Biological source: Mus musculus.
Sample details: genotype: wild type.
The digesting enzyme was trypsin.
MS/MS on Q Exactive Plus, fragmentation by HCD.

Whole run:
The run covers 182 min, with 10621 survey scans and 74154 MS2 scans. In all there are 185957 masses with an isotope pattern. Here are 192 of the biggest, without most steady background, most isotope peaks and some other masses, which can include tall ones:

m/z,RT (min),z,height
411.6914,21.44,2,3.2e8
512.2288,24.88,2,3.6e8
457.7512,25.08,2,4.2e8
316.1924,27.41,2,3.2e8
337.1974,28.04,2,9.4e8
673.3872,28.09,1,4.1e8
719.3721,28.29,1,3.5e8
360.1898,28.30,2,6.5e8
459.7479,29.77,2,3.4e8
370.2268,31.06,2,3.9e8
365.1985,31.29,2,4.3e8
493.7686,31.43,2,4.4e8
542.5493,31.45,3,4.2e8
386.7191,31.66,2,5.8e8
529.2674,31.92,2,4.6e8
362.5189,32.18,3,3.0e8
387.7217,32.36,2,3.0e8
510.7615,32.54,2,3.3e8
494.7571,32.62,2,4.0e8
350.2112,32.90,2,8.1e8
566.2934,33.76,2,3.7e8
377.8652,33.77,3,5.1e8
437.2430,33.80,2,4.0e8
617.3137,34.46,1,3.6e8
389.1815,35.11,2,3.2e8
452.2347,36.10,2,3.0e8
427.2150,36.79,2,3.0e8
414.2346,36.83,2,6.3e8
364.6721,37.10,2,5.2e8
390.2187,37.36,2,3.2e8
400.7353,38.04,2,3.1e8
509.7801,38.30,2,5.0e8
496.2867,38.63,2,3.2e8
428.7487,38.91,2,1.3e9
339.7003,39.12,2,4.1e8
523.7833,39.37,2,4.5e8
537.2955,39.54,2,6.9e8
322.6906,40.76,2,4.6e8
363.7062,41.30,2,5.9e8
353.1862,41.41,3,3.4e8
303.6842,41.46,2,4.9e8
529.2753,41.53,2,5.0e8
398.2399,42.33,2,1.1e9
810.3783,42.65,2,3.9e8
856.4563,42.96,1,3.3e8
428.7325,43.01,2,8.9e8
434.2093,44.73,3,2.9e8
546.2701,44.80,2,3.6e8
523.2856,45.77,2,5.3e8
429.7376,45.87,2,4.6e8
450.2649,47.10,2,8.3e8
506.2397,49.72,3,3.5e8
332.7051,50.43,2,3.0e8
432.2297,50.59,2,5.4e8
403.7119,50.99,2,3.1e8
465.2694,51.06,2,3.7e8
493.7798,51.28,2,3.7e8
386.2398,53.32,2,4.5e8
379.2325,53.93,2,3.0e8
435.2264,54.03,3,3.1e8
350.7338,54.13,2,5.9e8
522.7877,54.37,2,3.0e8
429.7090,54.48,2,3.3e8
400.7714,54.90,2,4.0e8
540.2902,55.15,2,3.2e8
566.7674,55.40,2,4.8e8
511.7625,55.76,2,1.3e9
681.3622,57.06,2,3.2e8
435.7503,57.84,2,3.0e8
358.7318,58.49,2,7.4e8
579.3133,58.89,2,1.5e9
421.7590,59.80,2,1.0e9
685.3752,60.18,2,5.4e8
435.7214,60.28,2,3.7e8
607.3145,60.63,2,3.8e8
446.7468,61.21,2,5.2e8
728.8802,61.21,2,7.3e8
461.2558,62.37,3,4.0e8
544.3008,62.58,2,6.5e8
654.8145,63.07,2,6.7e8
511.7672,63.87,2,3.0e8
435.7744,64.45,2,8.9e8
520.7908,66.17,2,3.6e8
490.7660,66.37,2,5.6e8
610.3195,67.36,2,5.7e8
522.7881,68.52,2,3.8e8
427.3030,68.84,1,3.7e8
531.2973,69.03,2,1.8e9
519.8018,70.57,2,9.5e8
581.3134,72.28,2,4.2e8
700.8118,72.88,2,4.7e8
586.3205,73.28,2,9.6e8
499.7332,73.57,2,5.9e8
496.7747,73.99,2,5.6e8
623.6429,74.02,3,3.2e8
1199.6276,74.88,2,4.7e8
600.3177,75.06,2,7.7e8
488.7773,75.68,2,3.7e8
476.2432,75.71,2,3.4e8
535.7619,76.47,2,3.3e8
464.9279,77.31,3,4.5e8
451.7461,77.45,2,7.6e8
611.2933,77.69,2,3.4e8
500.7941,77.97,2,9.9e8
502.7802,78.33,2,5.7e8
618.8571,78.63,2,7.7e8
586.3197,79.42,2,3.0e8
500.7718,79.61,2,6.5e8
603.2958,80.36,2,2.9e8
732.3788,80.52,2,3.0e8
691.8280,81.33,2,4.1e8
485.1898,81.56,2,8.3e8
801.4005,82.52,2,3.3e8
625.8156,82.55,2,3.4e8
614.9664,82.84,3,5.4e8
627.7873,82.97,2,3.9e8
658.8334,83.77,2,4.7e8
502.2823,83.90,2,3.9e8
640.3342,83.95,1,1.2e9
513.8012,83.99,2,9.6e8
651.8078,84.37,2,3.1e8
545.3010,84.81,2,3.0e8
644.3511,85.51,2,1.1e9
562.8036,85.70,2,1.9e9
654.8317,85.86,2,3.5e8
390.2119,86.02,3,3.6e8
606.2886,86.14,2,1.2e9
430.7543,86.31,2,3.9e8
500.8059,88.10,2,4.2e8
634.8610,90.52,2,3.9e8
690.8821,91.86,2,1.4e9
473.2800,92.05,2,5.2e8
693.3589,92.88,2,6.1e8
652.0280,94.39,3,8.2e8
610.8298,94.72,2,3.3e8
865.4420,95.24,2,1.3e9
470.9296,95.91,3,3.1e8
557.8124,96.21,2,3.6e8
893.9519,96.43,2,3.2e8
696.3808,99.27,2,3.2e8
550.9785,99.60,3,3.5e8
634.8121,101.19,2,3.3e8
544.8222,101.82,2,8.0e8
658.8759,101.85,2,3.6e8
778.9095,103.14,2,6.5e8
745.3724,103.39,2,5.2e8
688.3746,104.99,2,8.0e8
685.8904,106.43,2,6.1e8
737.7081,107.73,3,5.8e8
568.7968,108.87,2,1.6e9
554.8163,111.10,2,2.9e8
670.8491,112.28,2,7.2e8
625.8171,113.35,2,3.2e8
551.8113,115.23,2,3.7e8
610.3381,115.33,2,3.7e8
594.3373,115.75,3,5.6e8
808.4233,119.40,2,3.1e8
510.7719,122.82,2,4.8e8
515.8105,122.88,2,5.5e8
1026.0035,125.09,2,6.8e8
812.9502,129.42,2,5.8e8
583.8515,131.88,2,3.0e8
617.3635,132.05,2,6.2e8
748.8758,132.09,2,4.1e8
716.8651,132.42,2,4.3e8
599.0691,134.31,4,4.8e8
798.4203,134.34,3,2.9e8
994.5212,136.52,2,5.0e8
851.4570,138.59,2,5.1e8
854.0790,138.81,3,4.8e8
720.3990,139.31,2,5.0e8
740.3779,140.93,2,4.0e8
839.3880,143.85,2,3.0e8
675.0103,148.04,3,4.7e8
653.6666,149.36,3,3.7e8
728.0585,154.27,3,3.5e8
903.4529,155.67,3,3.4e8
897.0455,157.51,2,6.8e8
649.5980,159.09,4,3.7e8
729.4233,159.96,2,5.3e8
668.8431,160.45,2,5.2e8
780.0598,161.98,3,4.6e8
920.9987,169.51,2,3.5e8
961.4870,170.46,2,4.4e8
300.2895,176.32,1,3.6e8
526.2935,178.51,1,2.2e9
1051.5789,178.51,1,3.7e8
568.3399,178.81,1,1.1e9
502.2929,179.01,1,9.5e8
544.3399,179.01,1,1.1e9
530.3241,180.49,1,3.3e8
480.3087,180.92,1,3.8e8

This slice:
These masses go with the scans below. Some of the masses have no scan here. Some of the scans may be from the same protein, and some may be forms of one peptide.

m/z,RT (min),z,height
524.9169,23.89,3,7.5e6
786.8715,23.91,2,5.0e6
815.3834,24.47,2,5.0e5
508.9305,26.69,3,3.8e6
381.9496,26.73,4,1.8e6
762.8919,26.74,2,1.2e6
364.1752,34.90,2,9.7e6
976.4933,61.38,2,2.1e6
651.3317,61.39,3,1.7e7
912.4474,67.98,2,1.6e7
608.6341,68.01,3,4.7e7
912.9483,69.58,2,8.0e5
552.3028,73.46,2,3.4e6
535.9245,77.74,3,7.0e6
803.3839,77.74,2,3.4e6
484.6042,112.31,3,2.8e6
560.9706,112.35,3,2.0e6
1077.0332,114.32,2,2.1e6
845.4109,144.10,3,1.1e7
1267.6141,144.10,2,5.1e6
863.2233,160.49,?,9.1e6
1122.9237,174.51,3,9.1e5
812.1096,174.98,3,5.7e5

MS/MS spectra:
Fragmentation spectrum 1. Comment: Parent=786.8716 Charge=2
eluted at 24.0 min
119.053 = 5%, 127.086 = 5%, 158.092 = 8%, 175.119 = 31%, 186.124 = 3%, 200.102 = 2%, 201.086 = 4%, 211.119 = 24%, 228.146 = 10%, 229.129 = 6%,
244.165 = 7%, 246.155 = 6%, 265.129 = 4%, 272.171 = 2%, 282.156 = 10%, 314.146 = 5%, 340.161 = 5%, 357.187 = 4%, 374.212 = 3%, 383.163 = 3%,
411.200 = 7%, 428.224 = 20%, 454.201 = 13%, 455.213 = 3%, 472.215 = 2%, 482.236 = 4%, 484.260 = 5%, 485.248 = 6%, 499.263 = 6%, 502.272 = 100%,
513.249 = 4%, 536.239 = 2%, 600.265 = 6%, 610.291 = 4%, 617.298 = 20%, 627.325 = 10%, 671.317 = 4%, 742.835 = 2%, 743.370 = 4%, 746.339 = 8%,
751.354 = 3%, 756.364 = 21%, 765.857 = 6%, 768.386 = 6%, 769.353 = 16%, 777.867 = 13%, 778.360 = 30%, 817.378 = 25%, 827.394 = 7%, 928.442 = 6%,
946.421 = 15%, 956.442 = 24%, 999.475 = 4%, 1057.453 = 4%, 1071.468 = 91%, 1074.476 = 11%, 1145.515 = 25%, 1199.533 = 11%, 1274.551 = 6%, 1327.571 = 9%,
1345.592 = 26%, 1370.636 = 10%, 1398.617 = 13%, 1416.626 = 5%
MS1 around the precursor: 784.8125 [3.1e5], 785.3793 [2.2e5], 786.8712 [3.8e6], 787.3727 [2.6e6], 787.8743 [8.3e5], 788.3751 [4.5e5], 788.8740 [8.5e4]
Best match: ARAEAQEAEDQQAR
Reliability: high, 99%
Could also be: -
Source protein: ProSAAS (Pcsk1n, Q9QXV0)
Identified fragments: 175.119: y1 | 246.155: y2 | 374.212: y3 | 502.272: y4 | 617.298: y5 | 746.339: y6 | 817.378: y7 | 946.421: y8 | 1074.476: y9 | 1145.515: y10 | 1274.551: y11 | 1345.592: y12 | 751.354: y13++ | 228.146: b2 | 428.224: b4 | 499.263: b5 | 627.325: b6 | 756.364: b7 | 827.394: b8 | 956.442: b9 | 1071.468: b10 | 536.239: b10++ | 1199.533: b11 | 600.265: b11++ | 1327.571: b12 | 1398.617: b13 | 158.092: y1-NH3 | 229.129: y2-NH3 | 357.187: y3-NH3 | 484.260: y4-H2O | 485.248: y4-NH3 | 1057.453: y9-NH3 | 742.835: y13-NH3++ | 211.119: b2-NH3 | 282.156: b3-NH3 | 411.200: b4-NH3 | 482.236: b5-NH3 | 610.291: b6-NH3 | 928.442: a9 | 1370.636: a13 | 777.867: precursor-H2O++ | 778.360: precursor-NH3++ | 200.102: int(AQ) | 201.086: int(AE)

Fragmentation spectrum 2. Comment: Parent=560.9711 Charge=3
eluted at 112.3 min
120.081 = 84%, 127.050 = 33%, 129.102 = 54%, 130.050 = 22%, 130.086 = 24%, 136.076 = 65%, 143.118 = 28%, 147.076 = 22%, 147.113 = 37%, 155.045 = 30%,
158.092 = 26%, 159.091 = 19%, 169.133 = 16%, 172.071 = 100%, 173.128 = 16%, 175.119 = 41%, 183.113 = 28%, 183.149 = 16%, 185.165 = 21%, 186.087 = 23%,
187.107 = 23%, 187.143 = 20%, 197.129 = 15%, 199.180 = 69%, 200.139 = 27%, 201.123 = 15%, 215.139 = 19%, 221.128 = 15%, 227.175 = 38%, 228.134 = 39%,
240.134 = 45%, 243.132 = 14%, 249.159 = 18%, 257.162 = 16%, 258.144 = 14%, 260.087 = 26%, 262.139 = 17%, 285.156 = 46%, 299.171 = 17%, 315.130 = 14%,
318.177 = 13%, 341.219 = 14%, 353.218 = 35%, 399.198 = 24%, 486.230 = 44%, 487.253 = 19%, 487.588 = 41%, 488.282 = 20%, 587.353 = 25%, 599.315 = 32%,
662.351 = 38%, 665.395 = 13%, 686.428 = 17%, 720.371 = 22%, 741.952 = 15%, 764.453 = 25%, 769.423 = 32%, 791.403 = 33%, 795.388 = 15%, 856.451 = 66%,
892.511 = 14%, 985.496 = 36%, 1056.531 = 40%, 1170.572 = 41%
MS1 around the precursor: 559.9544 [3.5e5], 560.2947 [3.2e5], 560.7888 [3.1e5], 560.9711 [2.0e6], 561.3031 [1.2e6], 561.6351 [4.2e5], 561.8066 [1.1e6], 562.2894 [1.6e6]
Best match: GNLLINAESGLLSHDK
Reliability: high, 99%
Could also be: -
Source protein: Synaptotagmin-11 (Syt11, Q9R0N3)
Identified fragments: 147.113: y1 | 262.139: y2 | 399.198: y3 | 486.230: y4 | 599.315: y5 | 769.423: y7 | 856.451: y8 | 985.496: y9 | 1056.531: y10 | 1170.572: y11 | 172.071: b2 | 285.156: b3 | 129.102: y1-H2O | 130.086: y1-NH3 | 155.045: b2-NH3 | 257.162: a3 | 240.134: int(SGL-H2O) | 258.144: int(SGL) | 299.171: int(INA) | 315.130: int(NAE) | 341.219: int(NLL)

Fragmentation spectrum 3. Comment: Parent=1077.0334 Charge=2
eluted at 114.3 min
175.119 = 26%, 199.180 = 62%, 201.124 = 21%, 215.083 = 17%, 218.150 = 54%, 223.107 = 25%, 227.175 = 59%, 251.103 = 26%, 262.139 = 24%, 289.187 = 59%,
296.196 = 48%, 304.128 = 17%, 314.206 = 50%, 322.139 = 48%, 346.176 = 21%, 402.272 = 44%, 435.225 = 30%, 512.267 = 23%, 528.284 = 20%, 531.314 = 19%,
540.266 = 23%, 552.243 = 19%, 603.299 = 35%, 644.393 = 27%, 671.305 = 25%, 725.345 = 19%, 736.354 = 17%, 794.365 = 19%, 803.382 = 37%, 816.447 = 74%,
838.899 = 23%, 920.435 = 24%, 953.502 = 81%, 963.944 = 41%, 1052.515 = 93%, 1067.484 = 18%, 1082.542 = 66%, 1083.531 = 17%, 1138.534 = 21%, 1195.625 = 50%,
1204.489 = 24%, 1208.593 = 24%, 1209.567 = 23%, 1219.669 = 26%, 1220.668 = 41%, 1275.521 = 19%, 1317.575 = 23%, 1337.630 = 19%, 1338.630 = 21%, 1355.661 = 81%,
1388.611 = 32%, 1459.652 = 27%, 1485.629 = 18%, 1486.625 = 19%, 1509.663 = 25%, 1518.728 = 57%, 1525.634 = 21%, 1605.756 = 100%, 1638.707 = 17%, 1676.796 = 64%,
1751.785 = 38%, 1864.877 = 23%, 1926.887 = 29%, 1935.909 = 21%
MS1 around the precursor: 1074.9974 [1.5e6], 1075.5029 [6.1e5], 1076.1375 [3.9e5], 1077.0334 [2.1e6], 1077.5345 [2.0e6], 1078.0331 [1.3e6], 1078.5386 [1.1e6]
Best match: LLSYASYC(+57.02)IEHGDLELAAK
Reliability: high, 99%
Could also be: -
Source protein: MICOS complex subunit Mic60 (Immt, Q8CAQ8)
Identified fragments: 218.150: y2 | 289.187: y3 | 402.272: y4 | 531.314: y5 | 644.393: y6 | 816.447: y8 | 953.502: y9 | 1082.542: y10 | 1195.625: y11 | 1355.661: y12 | 1518.728: y13 | 1605.756: y14 | 803.382: y14++ | 1676.796: y15 | 838.899: y15++ | 920.435: y16++ | 1926.887: y17 | 963.944: y17++ | 227.175: b2 | 314.206: b3 | 1337.630: b11 | 1509.663: b13 | 1751.785: b15 | 1864.877: b16 | 1935.909: b17 | 201.124: y2-NH3 | 1338.630: y12-NH3 | 794.365: y14-H2O++ | 296.196: b3-H2O | 199.180: a2 | 223.107: int(SY-CO) | 251.103: int(SY) | 304.128: int(SYA-H2O) | 322.139: int(SYA) | 435.225: int(LSYA)

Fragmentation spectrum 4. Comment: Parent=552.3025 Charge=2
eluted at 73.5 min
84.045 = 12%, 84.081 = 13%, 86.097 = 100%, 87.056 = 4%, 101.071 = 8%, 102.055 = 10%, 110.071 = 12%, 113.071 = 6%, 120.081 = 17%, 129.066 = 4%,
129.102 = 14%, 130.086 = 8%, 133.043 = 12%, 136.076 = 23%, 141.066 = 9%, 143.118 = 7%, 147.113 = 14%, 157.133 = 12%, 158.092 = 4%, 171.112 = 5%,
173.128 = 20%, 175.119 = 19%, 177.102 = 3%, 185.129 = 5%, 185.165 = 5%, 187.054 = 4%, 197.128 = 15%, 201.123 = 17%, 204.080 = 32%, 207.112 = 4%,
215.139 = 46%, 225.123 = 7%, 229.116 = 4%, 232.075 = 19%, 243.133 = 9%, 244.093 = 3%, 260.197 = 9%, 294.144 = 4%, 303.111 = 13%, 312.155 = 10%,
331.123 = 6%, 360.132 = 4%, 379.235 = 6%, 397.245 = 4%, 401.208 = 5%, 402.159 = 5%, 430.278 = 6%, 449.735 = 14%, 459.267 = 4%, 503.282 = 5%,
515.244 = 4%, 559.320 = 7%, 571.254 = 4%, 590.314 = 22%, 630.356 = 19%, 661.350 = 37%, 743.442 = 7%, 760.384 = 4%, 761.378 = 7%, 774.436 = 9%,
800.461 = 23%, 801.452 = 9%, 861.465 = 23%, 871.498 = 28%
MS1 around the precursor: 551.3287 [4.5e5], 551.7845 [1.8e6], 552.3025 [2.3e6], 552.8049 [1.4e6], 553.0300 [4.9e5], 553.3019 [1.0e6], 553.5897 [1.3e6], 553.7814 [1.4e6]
Best match: ELSLASNELK
Reliability: high, 99%
Could also be: -
Source protein: Ribonuclease inhibitor (Rnh1, Q91VI7)
Identified fragments: 147.113: y1 | 260.197: y2 | 503.282: y4 | 590.314: y5 | 661.350: y6 | 774.436: y7 | 861.465: y8 | 243.133: b2 | 129.102: y1-H2O | 130.086: y1-NH3 | 225.123: b2-H2O | 312.155: b3-H2O | 102.055: a1 | 215.139: a2 | 331.123: int(SNE) | 402.159: int(ASNE) | 84.045: imm E-H2O | 84.081: imm K-NH3 | 86.097: imm L/I | 87.056: imm N
Probable co-eluting peptide: C(+57.02)AAGLAELAAR (2+), giving 175.119: y1 | 232.075: b2 | 303.111: b3 | 360.132: b4 | 430.278: y4 | 559.320: y5 | 630.356: y6 | 743.442: y7 | 800.461: y8 | 871.498: y9

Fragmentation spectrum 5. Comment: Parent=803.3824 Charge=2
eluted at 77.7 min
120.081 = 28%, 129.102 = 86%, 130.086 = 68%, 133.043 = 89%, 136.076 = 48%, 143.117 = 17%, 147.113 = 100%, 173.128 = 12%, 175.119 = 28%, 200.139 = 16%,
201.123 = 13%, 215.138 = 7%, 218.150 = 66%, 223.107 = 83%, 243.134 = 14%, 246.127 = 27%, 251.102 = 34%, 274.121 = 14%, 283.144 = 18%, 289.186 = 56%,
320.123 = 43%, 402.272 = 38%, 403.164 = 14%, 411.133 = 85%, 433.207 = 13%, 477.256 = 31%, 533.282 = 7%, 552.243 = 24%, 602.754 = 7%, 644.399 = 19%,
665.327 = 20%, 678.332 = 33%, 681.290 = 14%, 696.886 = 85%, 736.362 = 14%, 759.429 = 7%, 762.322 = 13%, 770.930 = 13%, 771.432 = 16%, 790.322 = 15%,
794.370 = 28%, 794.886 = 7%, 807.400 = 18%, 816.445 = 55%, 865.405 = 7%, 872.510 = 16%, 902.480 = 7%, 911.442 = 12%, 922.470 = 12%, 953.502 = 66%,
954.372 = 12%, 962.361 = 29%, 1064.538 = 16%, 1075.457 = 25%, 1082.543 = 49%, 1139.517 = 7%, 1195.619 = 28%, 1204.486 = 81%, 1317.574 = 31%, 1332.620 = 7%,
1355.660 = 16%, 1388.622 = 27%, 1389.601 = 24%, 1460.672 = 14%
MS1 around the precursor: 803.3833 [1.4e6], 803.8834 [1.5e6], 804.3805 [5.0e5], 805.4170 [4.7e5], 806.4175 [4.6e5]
Relative to scan 3, this peptide measures about 547.30 Da lighter. The peaks in common include that scan's y3, y4, y6, y8, y9, y10, y11 and y12. Shifted by that mass: scan 3's b11 to 790.322 (b6 here), b13 to 962.361 (b8 here), b15 to 1204.486 (b10 here), b16 to 1317.574 (b11 here), b17 to 1388.622 (b12 here).
Best match: SYC(+57.02)IEHGDLELAAK
Reliability: high, 99%
Could also be: -
Source protein: MICOS complex subunit Mic60 (Immt, Q8CAQ8)
Identified fragments: 147.113: y1 | 218.150: y2 | 289.186: y3 | 402.272: y4 | 644.399: y6 | 759.429: y7 | 816.445: y8 | 953.502: y9 | 477.256: y9++ | 1082.543: y10 | 1195.619: y11 | 1355.660: y12 | 678.332: y12++ | 251.102: b2 | 411.133: b3 | 790.322: b6 | 962.361: b8 | 1075.457: b9 | 1204.486: b10 | 602.754: b10++ | 1317.574: b11 | 1388.622: b12 | 129.102: y1-H2O | 130.086: y1-NH3 | 200.139: y2-H2O | 201.123: y2-NH3 | 1064.538: y10-H2O | 223.107: a2 | 762.322: a6 | 794.370: precursor-H2O++ | 215.138: int(IE-CO) | 243.134: int(IE) | 246.127: int(C(+57.02)I-CO) | 274.121: int(C(+57.02)I) | 403.164: int(C(+57.02)IE) | 133.043: imm C(cam) | 136.076: imm Y

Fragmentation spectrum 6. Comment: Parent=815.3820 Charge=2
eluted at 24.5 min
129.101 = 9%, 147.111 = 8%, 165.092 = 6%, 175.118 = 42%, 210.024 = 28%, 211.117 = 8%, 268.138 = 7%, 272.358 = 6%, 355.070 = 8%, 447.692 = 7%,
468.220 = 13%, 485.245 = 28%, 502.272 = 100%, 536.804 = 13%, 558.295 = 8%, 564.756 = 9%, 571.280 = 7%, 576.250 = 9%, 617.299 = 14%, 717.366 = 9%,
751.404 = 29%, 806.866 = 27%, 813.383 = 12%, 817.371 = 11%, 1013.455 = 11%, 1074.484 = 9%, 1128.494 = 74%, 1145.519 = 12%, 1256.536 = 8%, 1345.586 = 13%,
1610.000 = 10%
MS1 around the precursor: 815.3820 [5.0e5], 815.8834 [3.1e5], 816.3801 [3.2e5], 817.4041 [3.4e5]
Relative to scan 1, the neutral mass is about 57.02 Da heavier. Shared peaks include scan 1's y1, y4, y5, y7, y9, y10 and y12. Shifted by that mass, divided by the ion's charge: that scan's b4 to 485.245, b7 to 813.383, b9 to 1013.455, b10 to 1128.494, b10++ to 564.756.
Best match: (+57.02)-ARAEAQEAEDQQAR
Reliability: medium, 70%
Could also be: -
Source protein: ProSAAS (Pcsk1n, Q9QXV0), if the peptide is right
Identified fragments: 175.118: y1 | 502.272: y4 | 617.299: y5 | 817.371: y7 | 1074.484: y9 | 1145.519: y10 | 1345.586: y12 | 485.245: b4 | 813.383: b7 | 1013.455: b9 | 1128.494: b10 | 564.756: b10++ | 1256.536: b11 | 268.138: b2-NH3 | 468.220: b4-NH3 | 806.866: precursor-NH3++

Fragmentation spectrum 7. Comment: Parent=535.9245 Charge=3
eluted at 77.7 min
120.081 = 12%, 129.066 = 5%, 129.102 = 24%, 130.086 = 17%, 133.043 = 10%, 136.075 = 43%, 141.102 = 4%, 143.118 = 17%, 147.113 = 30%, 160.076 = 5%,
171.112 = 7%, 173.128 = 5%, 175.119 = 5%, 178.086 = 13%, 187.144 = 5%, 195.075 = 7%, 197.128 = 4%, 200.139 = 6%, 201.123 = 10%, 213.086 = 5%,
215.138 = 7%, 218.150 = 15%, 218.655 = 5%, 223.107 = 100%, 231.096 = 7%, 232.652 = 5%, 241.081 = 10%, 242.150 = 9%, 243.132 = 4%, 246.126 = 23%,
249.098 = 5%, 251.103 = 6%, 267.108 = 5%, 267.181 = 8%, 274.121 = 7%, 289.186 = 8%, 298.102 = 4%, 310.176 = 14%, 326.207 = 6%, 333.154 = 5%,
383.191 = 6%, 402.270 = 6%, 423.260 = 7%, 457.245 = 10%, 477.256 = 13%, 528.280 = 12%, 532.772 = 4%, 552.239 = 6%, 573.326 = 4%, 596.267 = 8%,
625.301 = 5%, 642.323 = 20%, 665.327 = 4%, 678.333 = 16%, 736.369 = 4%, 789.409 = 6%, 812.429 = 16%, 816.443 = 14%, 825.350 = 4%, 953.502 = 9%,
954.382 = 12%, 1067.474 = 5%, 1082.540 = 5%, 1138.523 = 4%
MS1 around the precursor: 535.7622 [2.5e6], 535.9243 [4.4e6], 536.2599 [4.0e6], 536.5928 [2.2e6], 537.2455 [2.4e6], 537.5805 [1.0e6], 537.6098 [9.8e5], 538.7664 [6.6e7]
Same neutral mass as scan 5, at another charge and at about the same time. Shared peaks include that scan's y2, y3, y4, y8, y9, y9++, y10 and y12++.
Best match: SYC(+57.02)IEHGDLELAAK
Reliability: high, 99%
Could also be: -
Source protein: MICOS complex subunit Mic60 (Immt, Q8CAQ8)
Identified fragments: 147.113: y1 | 218.150: y2 | 289.186: y3 | 402.270: y4 | 816.443: y8 | 953.502: y9 | 477.256: y9++ | 1082.540: y10 | 678.333: y12++ | 251.103: b2 | 129.102: y1-H2O | 130.086: y1-NH3 | 200.139: y2-H2O | 201.123: y2-NH3 | 532.772: y10-H2O++ | 223.107: a2 | 215.138: int(IE-CO) | 243.132: int(IE) | 246.126: int(C(+57.02)I-CO) | 249.098: int(EH-H2O) | 267.108: int(EH) | 274.121: int(C(+57.02)I) | 133.043: imm C(cam) | 136.075: imm Y

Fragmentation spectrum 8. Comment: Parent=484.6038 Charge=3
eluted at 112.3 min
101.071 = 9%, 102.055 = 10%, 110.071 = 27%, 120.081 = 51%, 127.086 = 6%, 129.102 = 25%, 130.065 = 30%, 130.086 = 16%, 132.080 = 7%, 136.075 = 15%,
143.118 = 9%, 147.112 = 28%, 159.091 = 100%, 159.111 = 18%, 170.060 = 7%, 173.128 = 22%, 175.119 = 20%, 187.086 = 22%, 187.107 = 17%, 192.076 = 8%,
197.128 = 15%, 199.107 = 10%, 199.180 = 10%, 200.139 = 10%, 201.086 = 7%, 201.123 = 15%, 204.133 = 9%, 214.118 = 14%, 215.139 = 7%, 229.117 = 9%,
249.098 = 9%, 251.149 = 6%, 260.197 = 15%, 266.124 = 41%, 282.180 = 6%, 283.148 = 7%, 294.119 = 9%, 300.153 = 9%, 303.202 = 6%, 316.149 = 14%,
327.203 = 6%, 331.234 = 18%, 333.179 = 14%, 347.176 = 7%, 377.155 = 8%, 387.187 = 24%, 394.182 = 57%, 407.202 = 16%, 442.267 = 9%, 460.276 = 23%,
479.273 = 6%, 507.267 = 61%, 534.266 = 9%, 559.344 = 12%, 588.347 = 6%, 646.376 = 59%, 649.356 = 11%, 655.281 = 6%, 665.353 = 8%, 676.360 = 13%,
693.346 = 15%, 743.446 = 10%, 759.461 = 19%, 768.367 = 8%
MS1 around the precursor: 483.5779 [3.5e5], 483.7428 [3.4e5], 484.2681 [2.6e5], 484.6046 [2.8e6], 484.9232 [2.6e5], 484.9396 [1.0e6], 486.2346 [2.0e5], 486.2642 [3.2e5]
Best match: (+57.02)-AHQLWLSVEALK
Reliability: low, 50%
Could also be: AH(+57.02)QLWLSVEALK, very low, 20%
Source protein: MICOS complex subunit Mic60 (Immt, Q8CAQ8), if the peptide is right
Identified fragments for the leading candidate: 147.112: y1 | 260.197: y2 | 331.234: y3 | 460.276: y4 | 559.344: y5 | 646.376: y6 | 759.461: y7 | 266.124: b2 | 394.182: b3 | 507.267: b4 | 693.346: b5 | 347.176: b5++ | 129.102: y1-H2O | 130.086: y1-NH3 | 442.267: y4-H2O | 377.155: b3-NH3 | 101.071: a1 | 479.273: a4 | 665.353: a5 | 159.111: int(SV-CO) | 173.128: int(LS-CO) | 187.107: int(SV) | 201.086: int(EA) | 201.123: int(LS) | 229.117: int(VE) | 300.153: int(VEA) | 316.149: int(SVE) | 387.187: int(SVEA) | 102.055: imm E | 110.071: imm H | 159.091: imm W

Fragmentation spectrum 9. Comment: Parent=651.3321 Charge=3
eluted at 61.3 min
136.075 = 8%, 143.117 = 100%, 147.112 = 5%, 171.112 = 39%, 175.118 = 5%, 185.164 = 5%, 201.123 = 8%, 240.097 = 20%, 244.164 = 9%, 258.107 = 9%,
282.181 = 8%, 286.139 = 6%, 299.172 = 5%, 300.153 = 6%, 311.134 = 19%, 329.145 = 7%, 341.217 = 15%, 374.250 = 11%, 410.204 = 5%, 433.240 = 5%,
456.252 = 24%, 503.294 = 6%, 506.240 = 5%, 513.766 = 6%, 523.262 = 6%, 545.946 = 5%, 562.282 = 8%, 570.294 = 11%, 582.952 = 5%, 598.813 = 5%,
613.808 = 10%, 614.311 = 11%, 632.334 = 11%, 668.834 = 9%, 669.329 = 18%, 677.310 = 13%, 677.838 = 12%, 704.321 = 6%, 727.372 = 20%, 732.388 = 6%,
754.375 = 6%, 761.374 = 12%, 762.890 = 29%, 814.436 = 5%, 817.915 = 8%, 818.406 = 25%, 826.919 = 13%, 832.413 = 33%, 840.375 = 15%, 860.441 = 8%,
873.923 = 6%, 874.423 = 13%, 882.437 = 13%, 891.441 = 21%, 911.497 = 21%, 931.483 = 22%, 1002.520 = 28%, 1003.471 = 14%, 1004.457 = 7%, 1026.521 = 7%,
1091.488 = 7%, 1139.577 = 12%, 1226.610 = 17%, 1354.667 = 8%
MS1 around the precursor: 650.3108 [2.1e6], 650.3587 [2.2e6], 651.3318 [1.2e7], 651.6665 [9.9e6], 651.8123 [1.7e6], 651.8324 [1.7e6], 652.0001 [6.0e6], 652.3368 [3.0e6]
Best match: GIEQAVQSHAVAEEEARK
Reliability: high, 99%
Could also be: -
Source protein: MICOS complex subunit Mic60 (Immt, Q8CAQ8)
Identified fragments: 147.112: y1 | 374.250: y3 | 503.294: y4 | 632.334: y5 | 761.374: y6 | 832.413: y7 | 931.483: y8 | 1002.520: y9 | 1139.577: y10 | 570.294: y10++ | 1226.610: y11 | 613.808: y11++ | 1354.667: y12 | 677.838: y12++ | 727.372: y13++ | 762.890: y14++ | 826.919: y15++ | 891.441: y16++ | 171.112: b2 | 300.153: b3 | 668.834: y12-H2O++ | 669.329: y12-NH3++ | 754.375: y14-NH3++ | 817.915: y15-H2O++ | 818.406: y15-NH3++ | 882.437: y16-H2O++ | 410.204: b4-H2O | 143.117: a2 | 240.097: int(EQ-H2O) | 258.107: int(EQ) | 299.172: int(QAV) | 311.134: int(EQA-H2O) | 329.145: int(EQA) | 614.311: y11++ 13C

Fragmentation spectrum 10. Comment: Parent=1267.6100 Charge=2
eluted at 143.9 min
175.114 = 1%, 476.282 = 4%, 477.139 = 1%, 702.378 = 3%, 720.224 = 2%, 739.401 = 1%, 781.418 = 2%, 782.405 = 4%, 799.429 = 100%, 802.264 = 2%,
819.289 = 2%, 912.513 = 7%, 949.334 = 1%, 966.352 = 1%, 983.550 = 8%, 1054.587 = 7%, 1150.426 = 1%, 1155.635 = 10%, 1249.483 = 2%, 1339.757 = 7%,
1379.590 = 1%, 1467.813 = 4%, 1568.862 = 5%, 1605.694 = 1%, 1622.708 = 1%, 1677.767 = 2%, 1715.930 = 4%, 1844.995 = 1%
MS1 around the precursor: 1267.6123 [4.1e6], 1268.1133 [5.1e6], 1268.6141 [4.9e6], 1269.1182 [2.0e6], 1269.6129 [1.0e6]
Best match: VNC(+57.02)SDNEFTQALTAAIPPESLTR
Reliability: high, 99%
Could also be: -
Source protein: MICOS complex subunit Mic60 (Immt, Q8CAQ8)
Identified fragments: 476.282: y4 | 702.378: y6 | 799.429: y7 | 912.513: y8 | 983.550: y9 | 1054.587: y10 | 1155.635: y11 | 1339.757: y13 | 1467.813: y14 | 1568.862: y15 | 1715.930: y16 | 819.289: b7 | 966.352: b8 | 1379.590: b12 | 1622.708: b15 | 781.418: y7-H2O | 782.405: y7-NH3 | 802.264: b7-NH3 | 949.334: b8-NH3 | 1249.483: b11-NH3 | 1605.694: b15-NH3 | 477.139: int(NC(+57.02)SD)

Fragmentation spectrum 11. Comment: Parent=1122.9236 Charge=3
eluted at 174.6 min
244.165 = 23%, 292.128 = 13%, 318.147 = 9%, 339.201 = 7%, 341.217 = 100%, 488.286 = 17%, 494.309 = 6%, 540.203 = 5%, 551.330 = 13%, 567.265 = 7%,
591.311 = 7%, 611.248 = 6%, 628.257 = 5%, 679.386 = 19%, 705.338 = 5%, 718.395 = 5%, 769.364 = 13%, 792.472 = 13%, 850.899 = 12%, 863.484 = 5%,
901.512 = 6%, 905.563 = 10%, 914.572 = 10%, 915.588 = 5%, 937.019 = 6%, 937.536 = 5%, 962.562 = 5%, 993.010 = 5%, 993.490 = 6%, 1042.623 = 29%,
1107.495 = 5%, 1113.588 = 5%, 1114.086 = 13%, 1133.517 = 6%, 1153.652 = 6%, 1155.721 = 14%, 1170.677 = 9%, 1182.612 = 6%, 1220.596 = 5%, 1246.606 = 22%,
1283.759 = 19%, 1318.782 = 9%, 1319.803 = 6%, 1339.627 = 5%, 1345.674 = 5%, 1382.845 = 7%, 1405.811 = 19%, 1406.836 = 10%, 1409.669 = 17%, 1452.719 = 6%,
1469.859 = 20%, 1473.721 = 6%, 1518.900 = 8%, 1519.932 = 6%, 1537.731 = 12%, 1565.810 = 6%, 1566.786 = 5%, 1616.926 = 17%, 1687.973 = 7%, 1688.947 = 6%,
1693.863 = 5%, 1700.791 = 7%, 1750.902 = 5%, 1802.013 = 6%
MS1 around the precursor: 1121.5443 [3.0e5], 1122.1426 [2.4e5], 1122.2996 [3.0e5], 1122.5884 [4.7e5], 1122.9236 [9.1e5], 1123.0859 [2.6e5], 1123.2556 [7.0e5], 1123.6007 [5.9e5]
Best match: VAM(+15.99)IDETRNSLYQYFLSYLQSLLLFPPK via the M+1 peak
Reliability: high, 99%
Could also be: -
Source protein: MICOS complex subunit Mic60 (Immt, Q8CAQ8)
Identified fragments: 244.165: y2 | 341.217: y3 | 488.286: y4 | 914.572: y8 | 1042.623: y9 | 1155.721: y10 | 1318.782: y11 | 1405.811: y12 | 1518.900: y13 | 318.147: b3 | 1133.517: b10 | 567.265: b10++ | 1246.606: b11 | 1409.669: b12 | 705.338: b12++ | 1537.731: b13 | 769.364: b13++ | 1700.791: b14 | 850.899: b14++ | 1182.612: b11-CH4SO | 1345.674: b12-CH4SO | 1473.721: b13-CH4SO | 292.128: int(YQ)

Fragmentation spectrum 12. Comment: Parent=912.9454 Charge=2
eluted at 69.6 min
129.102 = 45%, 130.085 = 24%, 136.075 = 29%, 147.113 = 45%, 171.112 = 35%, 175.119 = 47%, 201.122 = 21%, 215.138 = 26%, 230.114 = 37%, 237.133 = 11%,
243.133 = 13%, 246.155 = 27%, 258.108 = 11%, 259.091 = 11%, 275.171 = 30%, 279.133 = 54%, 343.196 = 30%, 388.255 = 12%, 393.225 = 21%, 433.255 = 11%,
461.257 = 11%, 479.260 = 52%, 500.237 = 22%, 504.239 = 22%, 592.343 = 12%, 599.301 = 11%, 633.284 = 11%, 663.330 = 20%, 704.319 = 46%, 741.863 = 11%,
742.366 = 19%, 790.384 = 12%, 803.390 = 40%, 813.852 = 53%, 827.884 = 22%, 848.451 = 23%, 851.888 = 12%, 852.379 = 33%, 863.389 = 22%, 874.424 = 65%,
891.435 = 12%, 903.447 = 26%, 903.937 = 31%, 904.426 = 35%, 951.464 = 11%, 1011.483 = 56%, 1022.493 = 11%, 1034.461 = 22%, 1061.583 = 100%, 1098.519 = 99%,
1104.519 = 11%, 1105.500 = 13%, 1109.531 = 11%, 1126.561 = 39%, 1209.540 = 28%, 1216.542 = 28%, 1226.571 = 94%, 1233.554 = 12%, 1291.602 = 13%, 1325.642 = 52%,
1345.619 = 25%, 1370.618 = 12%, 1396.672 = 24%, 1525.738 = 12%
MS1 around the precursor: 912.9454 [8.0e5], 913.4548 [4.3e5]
Best match: GIEQ(+0.98)AVQSHAVAEEEAR
Reliability: high, 98%
Could also be: -
Source protein: MICOS complex subunit Mic60 (Immt, Q8CAQ8)
Identified fragments: 175.119: y1 | 246.155: y2 | 504.239: y4 | 633.284: y5 | 704.319: y6 | 803.390: y7 | 874.424: y8 | 1011.483: y9 | 1098.519: y10 | 1226.571: y11 | 1325.642: y12 | 663.330: y12++ | 1396.672: y13 | 1525.738: y14 | 827.884: y15++ | 171.112: b2 | 500.237: b5 | 599.301: b6 | 951.464: b9 | 1022.493: b10 | 1209.540: y11-NH3 | 1104.519: b11-NH3 | 903.937: precursor-H2O++ | 904.426: precursor-NH3++ | 215.138: int(IE-CO) | 243.133: int(IE) | 259.091: int(EQ(+0.98))

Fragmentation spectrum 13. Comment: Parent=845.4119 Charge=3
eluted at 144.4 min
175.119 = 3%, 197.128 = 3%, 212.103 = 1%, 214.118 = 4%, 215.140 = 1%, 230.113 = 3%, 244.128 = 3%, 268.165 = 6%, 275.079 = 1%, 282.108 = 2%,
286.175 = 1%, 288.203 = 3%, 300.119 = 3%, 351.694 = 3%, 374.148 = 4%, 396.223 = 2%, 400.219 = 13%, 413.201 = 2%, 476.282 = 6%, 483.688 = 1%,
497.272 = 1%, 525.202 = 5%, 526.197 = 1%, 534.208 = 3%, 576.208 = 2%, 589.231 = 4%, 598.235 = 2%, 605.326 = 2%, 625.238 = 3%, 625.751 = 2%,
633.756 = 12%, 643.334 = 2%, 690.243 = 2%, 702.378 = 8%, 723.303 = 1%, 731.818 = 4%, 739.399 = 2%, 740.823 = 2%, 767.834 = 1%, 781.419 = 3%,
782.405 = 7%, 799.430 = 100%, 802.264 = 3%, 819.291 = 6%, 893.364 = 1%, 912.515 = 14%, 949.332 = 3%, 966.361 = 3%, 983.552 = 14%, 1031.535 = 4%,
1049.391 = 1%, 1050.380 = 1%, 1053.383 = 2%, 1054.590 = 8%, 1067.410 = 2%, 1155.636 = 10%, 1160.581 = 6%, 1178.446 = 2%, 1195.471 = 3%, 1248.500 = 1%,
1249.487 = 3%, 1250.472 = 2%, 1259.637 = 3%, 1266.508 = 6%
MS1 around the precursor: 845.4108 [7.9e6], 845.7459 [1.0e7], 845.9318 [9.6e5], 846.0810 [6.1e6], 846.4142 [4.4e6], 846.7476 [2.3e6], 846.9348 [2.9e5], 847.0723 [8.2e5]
Same neutral mass as scan 10, in a different charge state and at about the same time. Recurring here: scan 10's b8, y4, y6, y7, y8, y9, y10 and y11.
Best match: VNC(+57.02)SDNEFTQALTAAIPPESLTR
Reliability: high, 99%
Could also be: -
Source protein: MICOS complex subunit Mic60 (Immt, Q8CAQ8)
Identified fragments: 175.119: y1 | 476.282: y4 | 605.326: y5 | 702.378: y6 | 351.694: y6++ | 799.430: y7 | 400.219: y7++ | 912.515: y8 | 983.552: y9 | 1054.590: y10 | 1155.636: y11 | 214.118: b2 | 374.148: b3 | 576.208: b5 | 819.291: b7 | 966.361: b8 | 1067.410: b9 | 1195.471: b10 | 1266.508: b11 | 781.419: y7-H2O | 782.405: y7-NH3 | 802.264: b7-NH3 | 949.332: b8-NH3 | 1049.391: b9-H2O | 1050.380: b9-NH3 | 1178.446: b10-NH3 | 1248.500: b11-H2O | 1249.487: b11-NH3 | 197.128: int(LT-H2O) | 212.103: int(TQ-H2O) | 215.140: int(LT) | 230.113: int(TQ) | 244.128: int(TAA) | 268.165: int(ALT-H2O) | 275.079: int(NC(+57.02)) | 286.175: int(ALT)

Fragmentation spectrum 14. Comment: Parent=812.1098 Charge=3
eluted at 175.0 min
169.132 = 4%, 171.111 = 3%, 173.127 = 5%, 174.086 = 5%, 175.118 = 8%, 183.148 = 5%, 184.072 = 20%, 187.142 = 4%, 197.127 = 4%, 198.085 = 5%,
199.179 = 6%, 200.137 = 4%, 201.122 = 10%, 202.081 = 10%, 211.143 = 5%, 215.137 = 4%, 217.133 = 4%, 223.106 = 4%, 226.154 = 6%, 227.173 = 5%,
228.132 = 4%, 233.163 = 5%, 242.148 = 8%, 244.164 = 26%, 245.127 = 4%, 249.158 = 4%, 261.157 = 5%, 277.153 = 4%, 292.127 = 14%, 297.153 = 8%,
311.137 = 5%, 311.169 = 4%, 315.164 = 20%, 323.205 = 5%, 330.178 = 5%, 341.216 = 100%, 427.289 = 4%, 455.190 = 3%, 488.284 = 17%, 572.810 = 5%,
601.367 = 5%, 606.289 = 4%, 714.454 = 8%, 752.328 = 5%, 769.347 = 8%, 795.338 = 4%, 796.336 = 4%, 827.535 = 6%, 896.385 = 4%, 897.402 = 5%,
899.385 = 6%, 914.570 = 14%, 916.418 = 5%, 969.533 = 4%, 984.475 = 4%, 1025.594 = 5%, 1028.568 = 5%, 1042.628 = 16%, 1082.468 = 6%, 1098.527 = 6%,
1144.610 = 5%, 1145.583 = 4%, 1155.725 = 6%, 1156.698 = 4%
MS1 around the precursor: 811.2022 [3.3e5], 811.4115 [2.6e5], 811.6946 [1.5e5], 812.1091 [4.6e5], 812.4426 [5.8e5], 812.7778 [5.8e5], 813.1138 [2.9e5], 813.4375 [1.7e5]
Best match: NSLYQYFLSYLQSLLLFPPK
Reliability: high, 99%
Could also be: -
Source protein: MICOS complex subunit Mic60 (Immt, Q8CAQ8)
Identified fragments: 244.164: y2 | 341.216: y3 | 171.111: y3++ | 488.284: y4 | 601.367: y5 | 714.454: y6 | 827.535: y7 | 914.570: y8 | 1042.628: y9 | 202.081: b2 | 315.164: b3 | 606.289: b5 | 769.347: b6 | 916.418: b7 | 226.154: y2-H2O | 323.205: y3-H2O | 1025.594: y9-NH3 | 184.072: b2-H2O | 297.153: b3-H2O | 752.328: b6-NH3 | 899.385: b7-NH3 | 1098.527: b9-H2O | 174.086: a2 | 173.127: int(SL-CO) | 199.179: int(LL-CO) | 201.122: int(SL) | 217.133: int(FP-CO) | 227.173: int(LL) | 233.163: int(FL-CO) | 242.148: int(LQ) | 245.127: int(FP) | 249.158: int(LY-CO) | 261.157: int(FL) | 277.153: int(LY) | 292.127: int(YQ) | 311.137: int(YF) | 427.289: int(SLLL) | 455.190: int(YQY)

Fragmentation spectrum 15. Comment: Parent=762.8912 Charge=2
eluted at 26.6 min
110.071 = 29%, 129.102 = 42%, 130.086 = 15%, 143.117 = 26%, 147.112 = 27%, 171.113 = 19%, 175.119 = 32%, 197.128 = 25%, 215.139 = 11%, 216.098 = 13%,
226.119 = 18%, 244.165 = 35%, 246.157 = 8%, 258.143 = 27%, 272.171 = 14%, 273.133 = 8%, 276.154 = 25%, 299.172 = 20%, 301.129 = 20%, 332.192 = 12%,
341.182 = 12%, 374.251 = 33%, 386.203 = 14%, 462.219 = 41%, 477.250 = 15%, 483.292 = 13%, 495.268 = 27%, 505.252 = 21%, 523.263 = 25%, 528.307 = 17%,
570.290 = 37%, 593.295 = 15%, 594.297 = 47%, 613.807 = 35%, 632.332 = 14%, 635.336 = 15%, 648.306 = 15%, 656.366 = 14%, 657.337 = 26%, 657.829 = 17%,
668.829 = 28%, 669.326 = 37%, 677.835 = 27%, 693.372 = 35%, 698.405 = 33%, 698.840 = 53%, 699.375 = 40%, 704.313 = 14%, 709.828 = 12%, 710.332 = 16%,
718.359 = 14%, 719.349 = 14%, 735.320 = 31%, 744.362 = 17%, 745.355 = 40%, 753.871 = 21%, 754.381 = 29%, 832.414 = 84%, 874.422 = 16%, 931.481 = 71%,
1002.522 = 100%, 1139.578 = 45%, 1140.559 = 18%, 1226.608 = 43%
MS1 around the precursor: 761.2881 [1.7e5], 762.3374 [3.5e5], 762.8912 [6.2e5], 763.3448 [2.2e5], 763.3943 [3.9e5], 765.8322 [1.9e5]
Relative to scan 9, the neutral mass is about 427.21 Da lighter. Recurring here: scan 9's y7, y8, y9, y10, y10++, y11, y11++ and y12++.
Best match: AVQSHAVAEEEARK
Reliability: high, 99%
Could also be: -
Source protein: MICOS complex subunit Mic60 (Immt, Q8CAQ8)
Identified fragments: 147.112: y1 | 374.251: y3 | 632.332: y5 | 832.414: y7 | 931.481: y8 | 1002.522: y9 | 1139.578: y10 | 570.290: y10++ | 1226.608: y11 | 613.807: y11++ | 677.835: y12++ | 171.113: b2 | 299.172: b3 | 386.203: b4 | 523.263: b5 | 594.297: b6 | 693.372: b7 | 129.102: y1-H2O | 130.086: y1-NH3 | 744.362: y6-NH3 | 668.829: y12-H2O++ | 669.326: y12-NH3++ | 718.359: y13-H2O++ | 505.252: b5-H2O | 143.117: a2 | 495.268: a5 | 754.381: precursor-NH3++ | 216.098: int(QS) | 110.071: imm H

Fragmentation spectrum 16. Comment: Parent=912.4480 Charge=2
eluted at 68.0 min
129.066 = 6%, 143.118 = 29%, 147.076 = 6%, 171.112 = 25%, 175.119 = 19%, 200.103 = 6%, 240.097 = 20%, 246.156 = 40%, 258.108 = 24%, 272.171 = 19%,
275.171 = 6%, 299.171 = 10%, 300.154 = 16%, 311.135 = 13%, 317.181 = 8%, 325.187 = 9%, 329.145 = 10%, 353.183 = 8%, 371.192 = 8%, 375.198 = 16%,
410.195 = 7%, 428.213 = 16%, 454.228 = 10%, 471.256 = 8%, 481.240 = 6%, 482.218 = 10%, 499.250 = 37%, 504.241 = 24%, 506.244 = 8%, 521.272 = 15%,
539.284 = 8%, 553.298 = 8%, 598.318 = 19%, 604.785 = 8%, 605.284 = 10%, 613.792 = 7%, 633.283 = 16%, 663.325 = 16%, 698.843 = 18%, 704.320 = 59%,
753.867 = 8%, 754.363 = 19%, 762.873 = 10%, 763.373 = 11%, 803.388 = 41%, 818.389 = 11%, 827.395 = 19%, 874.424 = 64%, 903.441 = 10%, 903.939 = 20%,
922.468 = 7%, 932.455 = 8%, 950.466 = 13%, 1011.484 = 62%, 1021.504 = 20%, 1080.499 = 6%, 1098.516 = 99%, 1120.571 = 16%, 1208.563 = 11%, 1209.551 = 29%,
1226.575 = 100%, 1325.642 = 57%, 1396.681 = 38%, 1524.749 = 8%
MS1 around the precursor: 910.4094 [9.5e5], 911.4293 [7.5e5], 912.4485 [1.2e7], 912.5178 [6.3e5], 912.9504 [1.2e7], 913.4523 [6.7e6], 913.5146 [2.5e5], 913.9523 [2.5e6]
Relative to scan 12, the neutral mass is about 0.99 Da lighter. The peaks in common include that scan's y7, y8, y9, y10, y11, y12, y12++ and y13. Shifted by that mass: scan 12's b5 to 499.250, b6 to 598.318, b9 to 950.466, b10 to 1021.504, y14 to 1524.749.
Best match: GIEQAVQSHAVAEEEAR
Reliability: high, 99%
Could also be: -
Source protein: MICOS complex subunit Mic60 (Immt, Q8CAQ8)
Identified fragments: 175.119: y1 | 246.156: y2 | 375.198: y3 | 504.241: y4 | 633.283: y5 | 704.320: y6 | 803.388: y7 | 874.424: y8 | 1011.484: y9 | 506.244: y9++ | 1098.516: y10 | 1226.575: y11 | 613.792: y11++ | 1325.642: y12 | 663.325: y12++ | 1396.681: y13 | 698.843: y13++ | 1524.749: y14 | 762.873: y14++ | 827.395: y15++ | 171.112: b2 | 300.154: b3 | 428.213: b4 | 499.250: b5 | 598.318: b6 | 950.466: b9 | 1021.504: b10 | 1120.571: b11 | 1080.499: y10-H2O | 1208.563: y11-H2O | 1209.551: y11-NH3 | 604.785: y11-H2O++ | 753.867: y14-H2O++ | 754.363: y14-NH3++ | 818.389: y15-H2O++ | 481.240: b5-H2O | 932.455: b9-H2O | 143.118: a2 | 471.256: a5 | 922.468: a9 | 903.441: precursor-H2O++ | 903.939: precursor-NH3++ | 200.103: int(QA) | 240.097: int(EQ-H2O) | 258.108: int(EQ) | 299.171: int(QAV) | 311.135: int(EQA-H2O) | 329.145: int(EQA) | 353.183: int(IEQ-H2O) | 371.192: int(IEQ) | 605.284: y11-H2O++ 13C | 763.373: y14++ 13C

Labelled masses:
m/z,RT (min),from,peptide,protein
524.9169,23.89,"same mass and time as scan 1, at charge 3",ARAEAQEAEDQQAR,Pcsk1n
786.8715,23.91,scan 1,ARAEAQEAEDQQAR,Pcsk1n
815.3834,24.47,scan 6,(+57.02)-ARAEAQEAEDQQAR (uncertain),"Pcsk1n, if the peptide is right"
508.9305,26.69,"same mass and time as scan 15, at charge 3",AVQSHAVAEEEARK,Immt
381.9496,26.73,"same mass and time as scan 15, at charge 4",AVQSHAVAEEEARK,Immt
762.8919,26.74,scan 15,AVQSHAVAEEEARK,Immt
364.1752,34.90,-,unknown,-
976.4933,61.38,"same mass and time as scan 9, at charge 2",GIEQAVQSHAVAEEEARK,Immt
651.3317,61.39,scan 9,GIEQAVQSHAVAEEEARK,Immt
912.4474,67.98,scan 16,GIEQAVQSHAVAEEEAR,Immt
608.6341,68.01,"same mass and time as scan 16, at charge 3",GIEQAVQSHAVAEEEAR,Immt
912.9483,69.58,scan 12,GIEQ(+0.98)AVQSHAVAEEEAR,Immt
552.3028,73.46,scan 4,ELSLASNELK,Rnh1
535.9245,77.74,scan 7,SYC(+57.02)IEHGDLELAAK,Immt
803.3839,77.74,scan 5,SYC(+57.02)IEHGDLELAAK,Immt
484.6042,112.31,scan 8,(+57.02)-AHQLWLSVEALK (uncertain),"Immt, if the peptide is right"
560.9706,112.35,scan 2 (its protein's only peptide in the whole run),GNLLINAESGLLSHDK,Syt11 (rests on one peptide)
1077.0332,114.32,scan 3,LLSYASYC(+57.02)IEHGDLELAAK,Immt
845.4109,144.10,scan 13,VNC(+57.02)SDNEFTQALTAAIPPESLTR,Immt
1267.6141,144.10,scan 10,VNC(+57.02)SDNEFTQALTAAIPPESLTR,Immt
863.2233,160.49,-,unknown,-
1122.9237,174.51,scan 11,VAM(+15.99)IDETRNSLYQYFLSYLQSLLLFPPK via the M+1 peak,Immt
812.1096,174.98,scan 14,NSLYQYFLSYLQSLLLFPPK,Immt

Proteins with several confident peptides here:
- Scans 3, 5, 7, 9, 10, 11, 12, 13, 14, 15 and 16: 8 peptides of MICOS complex subunit Mic60 (Immt, Q8CAQ8). These scans cover residues 547-564, 600-622, 644-671 and 689-707 of its 757 residues. Scan 8 may belong here too.